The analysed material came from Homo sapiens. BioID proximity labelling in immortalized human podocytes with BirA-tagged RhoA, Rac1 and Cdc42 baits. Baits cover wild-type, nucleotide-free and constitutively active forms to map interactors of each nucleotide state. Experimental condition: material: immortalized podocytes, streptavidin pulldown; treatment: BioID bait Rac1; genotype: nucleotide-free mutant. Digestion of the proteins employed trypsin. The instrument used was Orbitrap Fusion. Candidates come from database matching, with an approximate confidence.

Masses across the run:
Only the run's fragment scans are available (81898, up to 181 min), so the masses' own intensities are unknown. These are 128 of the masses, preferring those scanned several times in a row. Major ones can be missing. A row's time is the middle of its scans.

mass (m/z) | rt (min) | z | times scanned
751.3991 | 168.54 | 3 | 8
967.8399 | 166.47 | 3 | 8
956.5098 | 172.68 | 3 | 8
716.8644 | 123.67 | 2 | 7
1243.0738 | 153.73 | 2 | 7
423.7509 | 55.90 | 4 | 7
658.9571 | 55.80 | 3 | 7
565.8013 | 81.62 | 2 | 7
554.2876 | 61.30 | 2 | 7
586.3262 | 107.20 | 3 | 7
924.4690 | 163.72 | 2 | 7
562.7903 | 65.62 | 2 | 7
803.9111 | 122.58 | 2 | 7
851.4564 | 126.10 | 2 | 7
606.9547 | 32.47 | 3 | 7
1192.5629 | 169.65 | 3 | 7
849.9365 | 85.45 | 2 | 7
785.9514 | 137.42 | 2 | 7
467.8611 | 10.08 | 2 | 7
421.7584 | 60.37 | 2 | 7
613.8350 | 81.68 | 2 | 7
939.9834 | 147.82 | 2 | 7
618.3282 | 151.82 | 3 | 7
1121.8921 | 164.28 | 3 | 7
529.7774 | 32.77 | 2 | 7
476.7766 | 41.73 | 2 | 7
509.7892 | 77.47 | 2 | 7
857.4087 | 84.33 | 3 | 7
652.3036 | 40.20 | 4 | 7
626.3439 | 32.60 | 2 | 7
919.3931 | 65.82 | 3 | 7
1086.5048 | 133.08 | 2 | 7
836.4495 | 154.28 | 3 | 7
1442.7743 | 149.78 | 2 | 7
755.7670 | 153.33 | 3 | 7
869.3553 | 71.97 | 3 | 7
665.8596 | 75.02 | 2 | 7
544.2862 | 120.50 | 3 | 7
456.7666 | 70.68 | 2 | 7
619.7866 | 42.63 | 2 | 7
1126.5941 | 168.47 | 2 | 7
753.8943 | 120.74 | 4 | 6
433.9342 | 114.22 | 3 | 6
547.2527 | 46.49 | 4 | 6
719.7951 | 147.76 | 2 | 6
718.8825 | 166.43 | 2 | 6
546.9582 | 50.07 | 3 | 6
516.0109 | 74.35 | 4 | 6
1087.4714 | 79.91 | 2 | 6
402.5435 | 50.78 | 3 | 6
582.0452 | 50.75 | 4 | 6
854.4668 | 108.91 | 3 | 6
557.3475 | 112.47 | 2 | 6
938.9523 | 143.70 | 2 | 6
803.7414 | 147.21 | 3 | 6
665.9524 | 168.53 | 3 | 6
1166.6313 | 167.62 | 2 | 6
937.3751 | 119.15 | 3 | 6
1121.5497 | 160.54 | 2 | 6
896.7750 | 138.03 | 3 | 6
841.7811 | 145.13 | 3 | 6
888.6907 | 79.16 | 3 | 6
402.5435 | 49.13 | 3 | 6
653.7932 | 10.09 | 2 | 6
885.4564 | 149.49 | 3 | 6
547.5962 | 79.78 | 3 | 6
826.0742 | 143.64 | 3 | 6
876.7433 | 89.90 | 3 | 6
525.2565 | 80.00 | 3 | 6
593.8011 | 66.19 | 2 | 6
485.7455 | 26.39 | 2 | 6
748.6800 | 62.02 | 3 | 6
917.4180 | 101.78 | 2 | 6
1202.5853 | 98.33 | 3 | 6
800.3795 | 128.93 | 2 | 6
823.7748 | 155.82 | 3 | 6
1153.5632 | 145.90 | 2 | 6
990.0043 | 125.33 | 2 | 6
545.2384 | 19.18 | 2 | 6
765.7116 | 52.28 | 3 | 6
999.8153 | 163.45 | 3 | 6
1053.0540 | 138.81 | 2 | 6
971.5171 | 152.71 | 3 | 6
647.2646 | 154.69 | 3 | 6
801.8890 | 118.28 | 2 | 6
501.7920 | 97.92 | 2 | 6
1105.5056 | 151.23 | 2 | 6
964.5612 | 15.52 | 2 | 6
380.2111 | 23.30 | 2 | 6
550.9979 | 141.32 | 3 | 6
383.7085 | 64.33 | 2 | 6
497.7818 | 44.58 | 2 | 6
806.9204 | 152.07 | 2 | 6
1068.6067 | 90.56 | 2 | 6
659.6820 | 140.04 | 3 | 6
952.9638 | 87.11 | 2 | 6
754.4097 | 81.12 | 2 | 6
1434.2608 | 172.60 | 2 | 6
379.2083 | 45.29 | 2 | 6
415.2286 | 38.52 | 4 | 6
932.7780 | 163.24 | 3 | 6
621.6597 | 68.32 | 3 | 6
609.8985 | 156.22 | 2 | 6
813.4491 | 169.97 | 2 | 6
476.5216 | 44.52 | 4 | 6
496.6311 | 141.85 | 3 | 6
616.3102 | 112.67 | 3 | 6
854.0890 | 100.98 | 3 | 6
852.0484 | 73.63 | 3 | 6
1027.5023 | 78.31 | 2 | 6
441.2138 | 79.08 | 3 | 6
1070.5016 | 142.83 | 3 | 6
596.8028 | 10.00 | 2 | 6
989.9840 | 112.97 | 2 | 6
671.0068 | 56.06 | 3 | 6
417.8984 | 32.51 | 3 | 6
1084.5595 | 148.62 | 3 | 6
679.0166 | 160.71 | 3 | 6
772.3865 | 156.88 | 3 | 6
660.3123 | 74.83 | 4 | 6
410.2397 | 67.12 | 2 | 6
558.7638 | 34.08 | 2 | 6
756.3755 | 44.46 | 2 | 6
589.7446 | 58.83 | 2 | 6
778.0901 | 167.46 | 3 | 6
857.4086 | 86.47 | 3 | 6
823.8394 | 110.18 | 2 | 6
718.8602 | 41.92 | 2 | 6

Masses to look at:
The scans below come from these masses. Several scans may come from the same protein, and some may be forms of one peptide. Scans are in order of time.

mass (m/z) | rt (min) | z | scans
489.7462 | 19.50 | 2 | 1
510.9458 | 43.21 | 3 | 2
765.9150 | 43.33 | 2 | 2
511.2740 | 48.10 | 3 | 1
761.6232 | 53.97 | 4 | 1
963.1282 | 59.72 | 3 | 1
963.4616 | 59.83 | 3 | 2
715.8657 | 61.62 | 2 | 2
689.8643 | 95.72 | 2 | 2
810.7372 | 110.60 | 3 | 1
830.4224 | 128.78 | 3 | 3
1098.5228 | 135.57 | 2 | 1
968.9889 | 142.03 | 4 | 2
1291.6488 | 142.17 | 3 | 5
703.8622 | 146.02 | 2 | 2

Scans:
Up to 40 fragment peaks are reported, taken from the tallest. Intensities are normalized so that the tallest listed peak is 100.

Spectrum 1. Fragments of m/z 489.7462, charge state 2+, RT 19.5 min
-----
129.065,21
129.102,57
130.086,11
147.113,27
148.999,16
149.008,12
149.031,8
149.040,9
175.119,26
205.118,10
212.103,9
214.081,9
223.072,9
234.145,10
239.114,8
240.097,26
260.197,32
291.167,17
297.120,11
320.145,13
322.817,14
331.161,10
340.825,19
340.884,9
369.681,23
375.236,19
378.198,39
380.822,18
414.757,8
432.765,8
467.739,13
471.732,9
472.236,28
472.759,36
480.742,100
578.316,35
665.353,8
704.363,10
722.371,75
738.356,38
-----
Fragment ions: 480.742 is prec-H2O++; 722.371 is y8; 129.102 is y1-H2O; 378.198 is y4; 578.316 is y6; 147.113 is y1; 240.097 is b2-NH3; 291.167 is y3; 130.086 is y1-NH3; 297.120 is b3-NH3; 704.363 is y8-H2O; 234.145 is y2; 665.353 is y7; 239.114 is b2-H2O
Rank 1: QQGSSLSGSK
How sure: almost certain
Other possibilities: none in contention
Protein: ARF GTPase-activating protein GIT2 (GIT2, Q14161)

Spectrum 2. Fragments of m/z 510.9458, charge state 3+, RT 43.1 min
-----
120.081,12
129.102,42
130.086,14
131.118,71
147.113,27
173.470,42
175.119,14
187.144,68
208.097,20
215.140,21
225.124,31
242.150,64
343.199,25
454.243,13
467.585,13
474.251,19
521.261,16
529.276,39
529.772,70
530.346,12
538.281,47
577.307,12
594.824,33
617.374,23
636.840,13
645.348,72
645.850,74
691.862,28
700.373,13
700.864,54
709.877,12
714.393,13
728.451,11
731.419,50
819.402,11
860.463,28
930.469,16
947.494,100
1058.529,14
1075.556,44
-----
Fragment ions: 947.494 is y8; 645.850 is y11++ M+1; 645.348 is y11++; 529.772 is y9-NH3++; 187.144 is internal TL-CO; 242.150 is b2; 700.864 is y12-NH3++; 731.419 is y6; 538.281 is y9++; 1075.556 is y9; 129.102 is y1-H2O; 529.276 is y9-H2O++; 594.824 is y10++; 225.124 is b2-NH3; 860.463 is y7; 147.113 is y1; 343.199 is b3; 617.374 is y5; 215.140 is internal TL; 474.251 is y8++; 930.469 is y8-NH3; 1058.529 is y9-NH3; 130.086 is y1-NH3; 700.373 is y12-H2O++; 714.393 is y6-NH3; 636.840 is y11-NH3++; 530.346 is y4
Rank 1: LQTLQSENSNLRK
How sure: almost certain
Other possibilities: none in contention
Protein: ARF GTPase-activating protein GIT2 (GIT2, Q14161)

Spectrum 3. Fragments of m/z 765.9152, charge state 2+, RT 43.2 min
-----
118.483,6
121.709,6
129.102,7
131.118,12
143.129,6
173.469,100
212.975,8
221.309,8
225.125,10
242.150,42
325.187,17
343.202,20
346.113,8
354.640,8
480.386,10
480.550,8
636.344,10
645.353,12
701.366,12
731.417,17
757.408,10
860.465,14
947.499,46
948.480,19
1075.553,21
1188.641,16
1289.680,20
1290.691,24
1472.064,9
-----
The same neutral mass as scan 2, at another charge and at about the same time. The peaks in common include scan 2's b2, b3, y6, y7, y8, y9 and y11++.
Fragment ions: 947.499 is y8; 242.150 is b2; 1290.691 is y11 M+1; 1075.553 is y9; 1289.680 is y11; 343.202 is b3; 325.187 is b3-H2O; 731.417 is y6; 1188.641 is y10; 860.465 is y7; 645.353 is y11++; 225.125 is b2-NH3; 757.408 is prec-NH3++; 636.344 is y11-H2O++; 129.102 is y1-H2O
Rank 1: LQTLQSENSNLRK
How sure: almost certain
Other possibilities: none in contention
Protein: ARF GTPase-activating protein GIT2 (GIT2, Q14161)

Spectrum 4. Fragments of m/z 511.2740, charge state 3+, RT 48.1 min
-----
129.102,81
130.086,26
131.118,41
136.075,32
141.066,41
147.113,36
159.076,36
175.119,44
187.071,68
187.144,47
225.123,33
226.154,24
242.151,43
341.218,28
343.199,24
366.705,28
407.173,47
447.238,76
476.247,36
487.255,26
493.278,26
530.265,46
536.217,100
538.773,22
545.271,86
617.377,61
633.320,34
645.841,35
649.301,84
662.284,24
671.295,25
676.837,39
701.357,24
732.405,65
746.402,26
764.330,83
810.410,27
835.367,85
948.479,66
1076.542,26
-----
Relative to scan 3, this peptide measures about 0.98 Da heavier. Recurring here: scan 3's b2 and b3. Shifted by that mass, divided by the ion's charge: that scan's y6 to 732.405, y8 to 948.479, y9 to 1076.542, y11++ to 645.841.
Fragment ions: 129.102 is y1-H2O; 948.479 is y8; 732.405 is y6; 617.377 is y5; 530.265 is y9-NH3++; 242.151 is b2; 147.113 is y1; 645.841 is y11++; 225.123 is b2-NH3; 366.705 is y6++; 130.086 is y1-NH3; 1076.542 is y9; 343.199 is b3; 701.357 is y12-NH3++; 538.773 is y9++
Rank 1: LQTLQSEN[Deamidated]SNLRK
How sure: almost certain
Other possibilities: none in contention
Protein: ARF GTPase-activating protein GIT2 (GIT2, Q14161)

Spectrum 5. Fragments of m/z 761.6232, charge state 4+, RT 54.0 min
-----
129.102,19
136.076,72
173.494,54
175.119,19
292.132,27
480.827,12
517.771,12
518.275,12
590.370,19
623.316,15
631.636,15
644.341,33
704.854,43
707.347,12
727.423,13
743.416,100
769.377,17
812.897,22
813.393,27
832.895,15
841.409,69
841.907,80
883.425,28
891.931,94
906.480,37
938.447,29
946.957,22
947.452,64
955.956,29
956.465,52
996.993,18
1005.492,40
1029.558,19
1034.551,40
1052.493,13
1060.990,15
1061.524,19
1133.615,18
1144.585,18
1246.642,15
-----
Fragment ions: 743.416 is b7; 891.931 is y16++; 841.907 is y15++ M+1; 136.076 is immonium Y; 841.409 is y15++; 947.452 is y17-NH3++; 956.465 is y17++ M+1; 704.854 is y12++; 1034.551 is b9; 1005.492 is y18++; 906.480 is b8; 644.341 is b6; 955.956 is y17++; 883.425 is y16-NH3++; 292.132 is internal YQ; 813.393 is y14++ M+1; 946.957 is y17-H2O++; 812.897 is y14++; 590.370 is y5; 1029.558 is y9; 175.119 is y1; 996.993 is y18-NH3++; 1144.585 is y10; 1133.615 is b10; 769.377 is y13++; 832.895 is y15-NH3++; 623.316 is y11++; 727.423 is y6; 518.275 is b9++ M+1; 517.771 is b9++
Rank 1: KQATTNVYQVQTGSEYTDTSNHSSLKR
How sure: almost certain
Other possibilities: none in contention
Protein: ARF GTPase-activating protein GIT2 (GIT2, Q14161)

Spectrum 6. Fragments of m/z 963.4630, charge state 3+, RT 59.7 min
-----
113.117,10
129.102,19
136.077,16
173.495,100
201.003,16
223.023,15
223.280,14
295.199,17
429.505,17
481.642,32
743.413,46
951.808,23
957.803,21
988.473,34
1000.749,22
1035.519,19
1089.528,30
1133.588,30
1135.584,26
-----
Fragment ions: 743.413 is b7; 988.473 is y9; 1133.588 is b10; 1089.528 is y10; 129.102 is y1-H2O; 136.077 is immonium Y
Rank 1: KQATTNVYQVQTGSEYTDTSNHSSLK at M+1
How sure: about even
Other possibilities: none in contention
Protein: ARF GTPase-activating protein GIT2 (GIT2, Q14161), if the peptide is right

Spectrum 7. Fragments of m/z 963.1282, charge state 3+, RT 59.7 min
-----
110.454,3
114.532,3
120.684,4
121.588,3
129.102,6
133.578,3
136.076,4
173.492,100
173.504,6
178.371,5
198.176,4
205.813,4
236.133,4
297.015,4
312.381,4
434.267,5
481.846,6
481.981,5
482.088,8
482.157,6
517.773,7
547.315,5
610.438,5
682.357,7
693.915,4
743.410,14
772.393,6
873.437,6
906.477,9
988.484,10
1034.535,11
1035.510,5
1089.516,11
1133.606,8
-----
Against scan 5, this peptide measures about 156.10 Da lighter. Recurring here: scan 5's b7, b8, b9, b9++ and b10. Shifted by that mass: that scan's y5 to 434.267 (y4 here), y9 to 873.437 (y8 here), y10 to 988.484 (y9 here).
Fragment ions: 743.410 is b7; 1034.535 is b9; 1089.516 is y10; 988.484 is y9; 906.477 is b8; 1133.606 is b10; 517.773 is b9++; 873.437 is y8; 772.393 is y7; 129.102 is y1-H2O; 434.267 is y4; 136.076 is immonium Y
Rank 1: KQATTNVYQVQTGSEYTDTSNHSSLK
How sure: highly likely
Other possibilities: none in contention
Protein: ARF GTPase-activating protein GIT2 (GIT2, Q14161)

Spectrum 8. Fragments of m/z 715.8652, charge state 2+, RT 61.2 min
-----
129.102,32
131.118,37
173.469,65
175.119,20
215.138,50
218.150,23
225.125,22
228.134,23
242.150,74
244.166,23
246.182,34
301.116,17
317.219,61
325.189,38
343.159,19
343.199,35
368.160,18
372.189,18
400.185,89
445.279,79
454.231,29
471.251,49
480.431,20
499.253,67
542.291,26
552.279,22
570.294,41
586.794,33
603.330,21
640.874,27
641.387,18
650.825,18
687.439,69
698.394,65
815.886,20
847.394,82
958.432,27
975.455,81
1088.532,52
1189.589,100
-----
Compared with scan 2, the neutral mass is about 100.10 Da lighter. The peaks in common include that scan's b2 and b3. Moved by the same mass: that scan's y8 to 847.394 (y7 here), y9 to 975.455 (y8 here).
Fragment ions: 1189.589 is y10; 847.394 is y7; 975.455 is y8; 242.150 is b2; 1088.532 is y9; 325.189 is b3-H2O; 343.199 is b3; 958.432 is y8-NH3; 225.125 is b2-NH3; 603.330 is y5; 175.119 is y1
Rank 1: LQTLQS[Formyl]ENSNLR
How sure: more likely than not
Other possibilities: LQTLQSENS[Formyl]NLR (less likely)
The site of the modification is ambiguous.
Protein: ARF GTPase-activating protein GIT2 (GIT2, Q14161)

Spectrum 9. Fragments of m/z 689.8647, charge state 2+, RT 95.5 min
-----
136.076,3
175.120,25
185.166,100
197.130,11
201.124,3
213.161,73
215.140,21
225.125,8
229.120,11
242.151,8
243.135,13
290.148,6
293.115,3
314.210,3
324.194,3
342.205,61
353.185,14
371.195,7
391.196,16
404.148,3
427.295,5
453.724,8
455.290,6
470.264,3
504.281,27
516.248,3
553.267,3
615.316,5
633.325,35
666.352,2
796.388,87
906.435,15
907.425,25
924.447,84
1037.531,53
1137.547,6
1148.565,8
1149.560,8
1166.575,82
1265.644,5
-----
Fragment ions: 185.166 is a2; 796.388 is y6; 924.447 is y7; 1166.575 is y9; 213.161 is b2; 342.205 is b3; 1037.531 is y8; 633.325 is y5; 504.281 is y4; 907.425 is y7-NH3; 175.120 is y1; 215.140 is internal LT; 391.196 is y3; 906.435 is y7-H2O; 353.185 is internal EIQ-H2O; 243.135 is internal EI; 197.130 is internal LT-H2O; 229.120 is internal VE; 1149.560 is y9-H2O M+1; 1148.565 is y9-H2O; 225.125 is internal EI-H2O; 453.724 is y7-H2O++; 242.151 is internal IQ; 371.195 is internal EIQ; 455.290 is b4; 290.148 is y2; 1265.644 is y10; 427.295 is a4; 615.316 is y5-H2O; 314.210 is a3; 136.076 is immonium Y; 201.124 is internal VE-CO; 324.194 is b3-H2O; 293.115 is internal YE; 470.264 is internal VEIQ
Rank 1: LVEIQYELTDR
How sure: almost certain
Other possibilities: none in contention
Protein: ARF GTPase-activating protein GIT2 (GIT2, Q14161)

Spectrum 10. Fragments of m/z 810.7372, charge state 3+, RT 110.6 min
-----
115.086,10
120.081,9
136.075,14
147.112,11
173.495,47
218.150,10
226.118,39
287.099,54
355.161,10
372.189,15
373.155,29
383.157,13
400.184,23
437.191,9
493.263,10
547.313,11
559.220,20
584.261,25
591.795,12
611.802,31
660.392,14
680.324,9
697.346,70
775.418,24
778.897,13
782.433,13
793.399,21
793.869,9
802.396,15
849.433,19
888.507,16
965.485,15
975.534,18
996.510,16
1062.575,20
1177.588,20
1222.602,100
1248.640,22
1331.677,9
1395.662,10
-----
Fragment ions: 697.346 is b6; 373.155 is internal PQM[Oxidation]; 584.261 is b5; 775.418 is y7; 1248.640 is y12; 793.399 is b7-NH3; 1062.575 is y10; 559.220 is internal PQM[Oxidation]AD; 1177.588 is y11; 975.534 is y9; 888.507 is y8; 660.392 is y6; 591.795 is b10++; 547.313 is y5; 147.112 is y1; 1395.662 is y13; 218.150 is y2; 437.191 is b4; 1331.677 is y13-CH4SO; 120.081 is immonium F; 680.324 is b6-NH3
Rank 1: NGQHFIIPQM[Oxidation]ADSSLDLSELAK
How sure: almost certain
Other possibilities: none in contention
Protein: ARF GTPase-activating protein GIT2 (GIT2, Q14161)

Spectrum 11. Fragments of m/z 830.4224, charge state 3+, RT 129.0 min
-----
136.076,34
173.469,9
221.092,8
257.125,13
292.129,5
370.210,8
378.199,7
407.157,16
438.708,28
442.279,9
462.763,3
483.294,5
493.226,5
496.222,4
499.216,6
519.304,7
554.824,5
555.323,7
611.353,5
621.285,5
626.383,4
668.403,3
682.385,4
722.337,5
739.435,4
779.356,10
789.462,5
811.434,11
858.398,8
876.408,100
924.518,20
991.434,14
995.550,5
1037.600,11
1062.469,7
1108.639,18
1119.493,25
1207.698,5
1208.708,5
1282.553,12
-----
Fragment ions: 876.408 is y9; 136.076 is immonium Y; 438.708 is y9++; 1119.493 is y12; 924.518 is b9; 1108.639 is b11; 407.157 is internal YGAD; 991.434 is y10; 257.125 is b3; 1282.553 is y13; 1037.600 is b10; 811.434 is b8; 779.356 is y8; 370.210 is b4; 221.092 is internal YG; 858.398 is y9-H2O; 1062.469 is y11; 378.199 is y4; 499.216 is internal PGTQD; 292.129 is internal YGA; 493.226 is y5; 621.285 is y6; 722.337 is y7; 483.294 is b5; 611.353 is b6; 1208.708 is b12 M+1; 1207.698 is b12; 682.385 is b7; 496.222 is y10++
Rank 1: AGQILQAELLAVYGADPGTQDSSGK
How sure: almost certain
Other possibilities: none in contention
Protein: ARF GTPase-activating protein GIT2 (GIT2, Q14161)

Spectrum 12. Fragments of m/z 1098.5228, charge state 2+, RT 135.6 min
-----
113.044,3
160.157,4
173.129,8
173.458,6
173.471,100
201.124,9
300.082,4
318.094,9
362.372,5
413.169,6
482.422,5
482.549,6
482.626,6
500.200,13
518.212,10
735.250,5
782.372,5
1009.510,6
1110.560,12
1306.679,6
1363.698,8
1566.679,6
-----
Fragment ions: 500.200 is b5-H2O; 1110.560 is y9; 518.212 is b5; 318.094 is internal DSD; 201.124 is b2; 173.129 is a2; 1363.698 is y12; 1306.679 is y11; 1009.510 is y8; 782.372 is y6; 300.082 is internal DSD-H2O
Rank 1: SLDSDLSDGPVTVQEFMEVK
How sure: highly likely
Other possibilities: none in contention
Protein: ARF GTPase-activating protein GIT2 (GIT2, Q14161)

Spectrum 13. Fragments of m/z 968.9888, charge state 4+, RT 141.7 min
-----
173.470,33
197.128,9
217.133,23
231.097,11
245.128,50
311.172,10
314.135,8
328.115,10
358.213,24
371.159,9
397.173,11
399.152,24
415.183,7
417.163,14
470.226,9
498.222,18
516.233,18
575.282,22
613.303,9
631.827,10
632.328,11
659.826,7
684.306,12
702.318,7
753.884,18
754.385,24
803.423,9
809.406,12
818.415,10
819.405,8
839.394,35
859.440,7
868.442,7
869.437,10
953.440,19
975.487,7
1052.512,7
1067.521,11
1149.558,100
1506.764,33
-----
Fragment ions: 1149.558 is y10; 245.128 is internal PF; 839.394 is y7; 1506.764 is y13; 399.152 is b4-H2O; 358.213 is internal PFL; 754.385 is y13++ M+1; 217.133 is internal PF-CO; 575.282 is y10++; 953.440 is y8; 498.222 is b5-H2O; 516.233 is b5; 753.884 is y13++; 417.163 is b4; 684.306 is b6-H2O; 231.097 is b2; 632.328 is y11++ M+1; 311.172 is internal PVN; 631.827 is y11++; 328.115 is b3-H2O; 803.423 is y14++; 197.128 is internal VP; 613.303 is y5; 819.405 is b15++; 1052.512 is y9; 702.318 is b6; 975.487 is b18-NH3++
Rank 1: ETDAVWLATQNHSALVTETTVVPFLPVNPEYSSTR
How sure: highly likely
Other possibilities: none in contention
Protein: ARF GTPase-activating protein GIT2 (GIT2, Q14161)

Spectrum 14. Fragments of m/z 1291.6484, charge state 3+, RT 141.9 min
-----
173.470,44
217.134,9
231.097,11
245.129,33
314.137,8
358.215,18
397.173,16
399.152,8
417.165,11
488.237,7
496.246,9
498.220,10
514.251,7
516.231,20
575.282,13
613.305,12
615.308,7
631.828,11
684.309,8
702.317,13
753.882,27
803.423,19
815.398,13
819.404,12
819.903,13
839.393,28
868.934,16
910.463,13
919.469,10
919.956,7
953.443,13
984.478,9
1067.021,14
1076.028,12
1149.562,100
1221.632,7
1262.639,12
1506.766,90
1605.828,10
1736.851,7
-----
Same neutral mass as scan 13, at another charge and at about the same time. The peaks in common include scan 13's y7, y8, y10, y10++, y11++, y13, y13++ and y14++.
Fragment ions: 1149.562 is y10; 1506.766 is y13; 245.129 is internal PF; 839.393 is y7; 753.882 is y13++; 516.231 is b5; 803.423 is y14++; 358.215 is internal PFL; 868.934 is b16++; 575.282 is y10++; 819.903 is b15++ M+1; 910.463 is b17-H2O++; 815.398 is b7; 953.443 is y8; 702.317 is b6; 1076.028 is b20-H2O++; 819.404 is b15++; 613.305 is y5; 1262.639 is y11; 417.165 is b4; 231.097 is b2; 631.828 is y11++; 498.220 is b5-H2O; 919.469 is b17++; 1605.828 is y14; 217.134 is internal PF-CO; 399.152 is b4-H2O; 684.309 is b6-H2O; 488.237 is a5; 1736.851 is b16
Rank 1: ETDAVWLATQNHSALVTETTVVPFLPVNPEYSSTR
How sure: highly likely
Other possibilities: none in contention
Protein: ARF GTPase-activating protein GIT2 (GIT2, Q14161)

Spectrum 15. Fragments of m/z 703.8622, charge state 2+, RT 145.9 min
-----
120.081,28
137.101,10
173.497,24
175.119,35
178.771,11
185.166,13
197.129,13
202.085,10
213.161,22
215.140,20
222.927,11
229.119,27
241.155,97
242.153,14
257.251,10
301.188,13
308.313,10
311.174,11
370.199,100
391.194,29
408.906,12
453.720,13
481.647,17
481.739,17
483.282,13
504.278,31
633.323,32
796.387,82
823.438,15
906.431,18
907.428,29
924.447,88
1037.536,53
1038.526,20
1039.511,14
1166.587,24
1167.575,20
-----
Compared with scan 9, the neutral mass is about 28.00 Da heavier. The peaks in common include that scan's y1, y3, y4, y5, y6, y7, y8 and y9. Moved by the same mass: scan 9's b2 to 241.155, b3 to 370.199, b4 to 483.282.
Fragment ions: 370.199 is b3; 241.155 is b2; 924.447 is y7; 796.387 is y6; 1037.536 is y8; 175.119 is y1; 633.323 is y5; 504.278 is y4; 907.428 is y7-NH3; 391.194 is y3; 229.119 is internal VE; 1166.587 is y9; 213.161 is a2; 215.140 is internal LT; 906.431 is y7-H2O; 197.129 is internal LT-H2O; 453.720 is y7-H2O++; 483.282 is b4
Rank 1: [Formyl]-LVEIQYELTDR
How sure: highly likely
Other possibilities: none in contention
Protein: ARF GTPase-activating protein GIT2 (GIT2, Q14161)

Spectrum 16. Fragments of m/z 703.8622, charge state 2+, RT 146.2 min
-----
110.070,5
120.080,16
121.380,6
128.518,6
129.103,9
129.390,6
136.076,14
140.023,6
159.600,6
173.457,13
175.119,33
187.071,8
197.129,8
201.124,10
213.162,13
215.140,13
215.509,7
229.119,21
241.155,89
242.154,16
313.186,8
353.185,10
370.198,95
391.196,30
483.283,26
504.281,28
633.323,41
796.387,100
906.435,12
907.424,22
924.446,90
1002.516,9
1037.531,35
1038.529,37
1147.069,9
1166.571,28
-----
The same precursor as scan 15 and at about the same time. Shared peaks include scan 15's y1, y3, y4, y5, y6, y7, y8 and y9.
Fragment ions: 796.387 is y6; 370.198 is b3; 924.446 is y7; 241.155 is b2; 633.323 is y5; 1038.529 is y8 M+1; 1037.531 is y8; 175.119 is y1; 391.196 is y3; 1166.571 is y9; 504.281 is y4; 483.283 is b4; 907.424 is y7-NH3; 229.119 is internal VE; 136.076 is immonium Y; 215.140 is internal LT; 213.162 is a2; 906.435 is y7-H2O; 201.124 is internal VE-CO; 197.129 is internal LT-H2O
Rank 1: [Formyl]-LVEIQYELTDR
How sure: highly likely
Other possibilities: none in contention
Protein: ARF GTPase-activating protein GIT2 (GIT2, Q14161)

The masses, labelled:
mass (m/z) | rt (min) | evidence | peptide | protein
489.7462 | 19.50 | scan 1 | QQGSSLSGSK | GIT2
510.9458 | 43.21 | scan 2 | LQTLQSENSNLRK | GIT2
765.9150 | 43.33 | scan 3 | LQTLQSENSNLRK | GIT2
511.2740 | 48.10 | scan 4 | LQTLQSEN[Deamidated]SNLRK | GIT2
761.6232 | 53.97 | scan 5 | KQATTNVYQVQTGSEYTDTSNHSSLKR | GIT2
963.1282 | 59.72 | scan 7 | KQATTNVYQVQTGSEYTDTSNHSSLK | GIT2
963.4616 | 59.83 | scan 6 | KQATTNVYQVQTGSEYTDTSNHSSLK at M+1 (uncertain) | GIT2, if the peptide is right
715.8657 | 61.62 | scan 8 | LQTLQS[Formyl]ENSNLR (site uncertain) | GIT2
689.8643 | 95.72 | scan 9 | LVEIQYELTDR | GIT2
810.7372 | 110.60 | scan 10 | NGQHFIIPQM[Oxidation]ADSSLDLSELAK | GIT2
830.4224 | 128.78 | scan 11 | AGQILQAELLAVYGADPGTQDSSGK | GIT2
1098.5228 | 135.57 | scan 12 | SLDSDLSDGPVTVQEFMEVK | GIT2
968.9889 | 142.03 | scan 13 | ETDAVWLATQNHSALVTETTVVPFLPVNPEYSSTR | GIT2
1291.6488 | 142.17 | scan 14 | ETDAVWLATQNHSALVTETTVVPFLPVNPEYSSTR | GIT2
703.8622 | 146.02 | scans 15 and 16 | [Formyl]-LVEIQYELTDR | GIT2

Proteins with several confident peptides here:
- Scans 1, 2, 3, 4, 5, 7, 8, 9, 10, 11, 12, 13, 14, 15 and 16: 10 peptides of ARF GTPase-activating protein GIT2 (GIT2, Q14161). These scans cover residues 177-201, 219-229, 243-264, 293-327, 357-366, 415-434 and 465-503 of its 759 residues. Scan 6 may belong here too.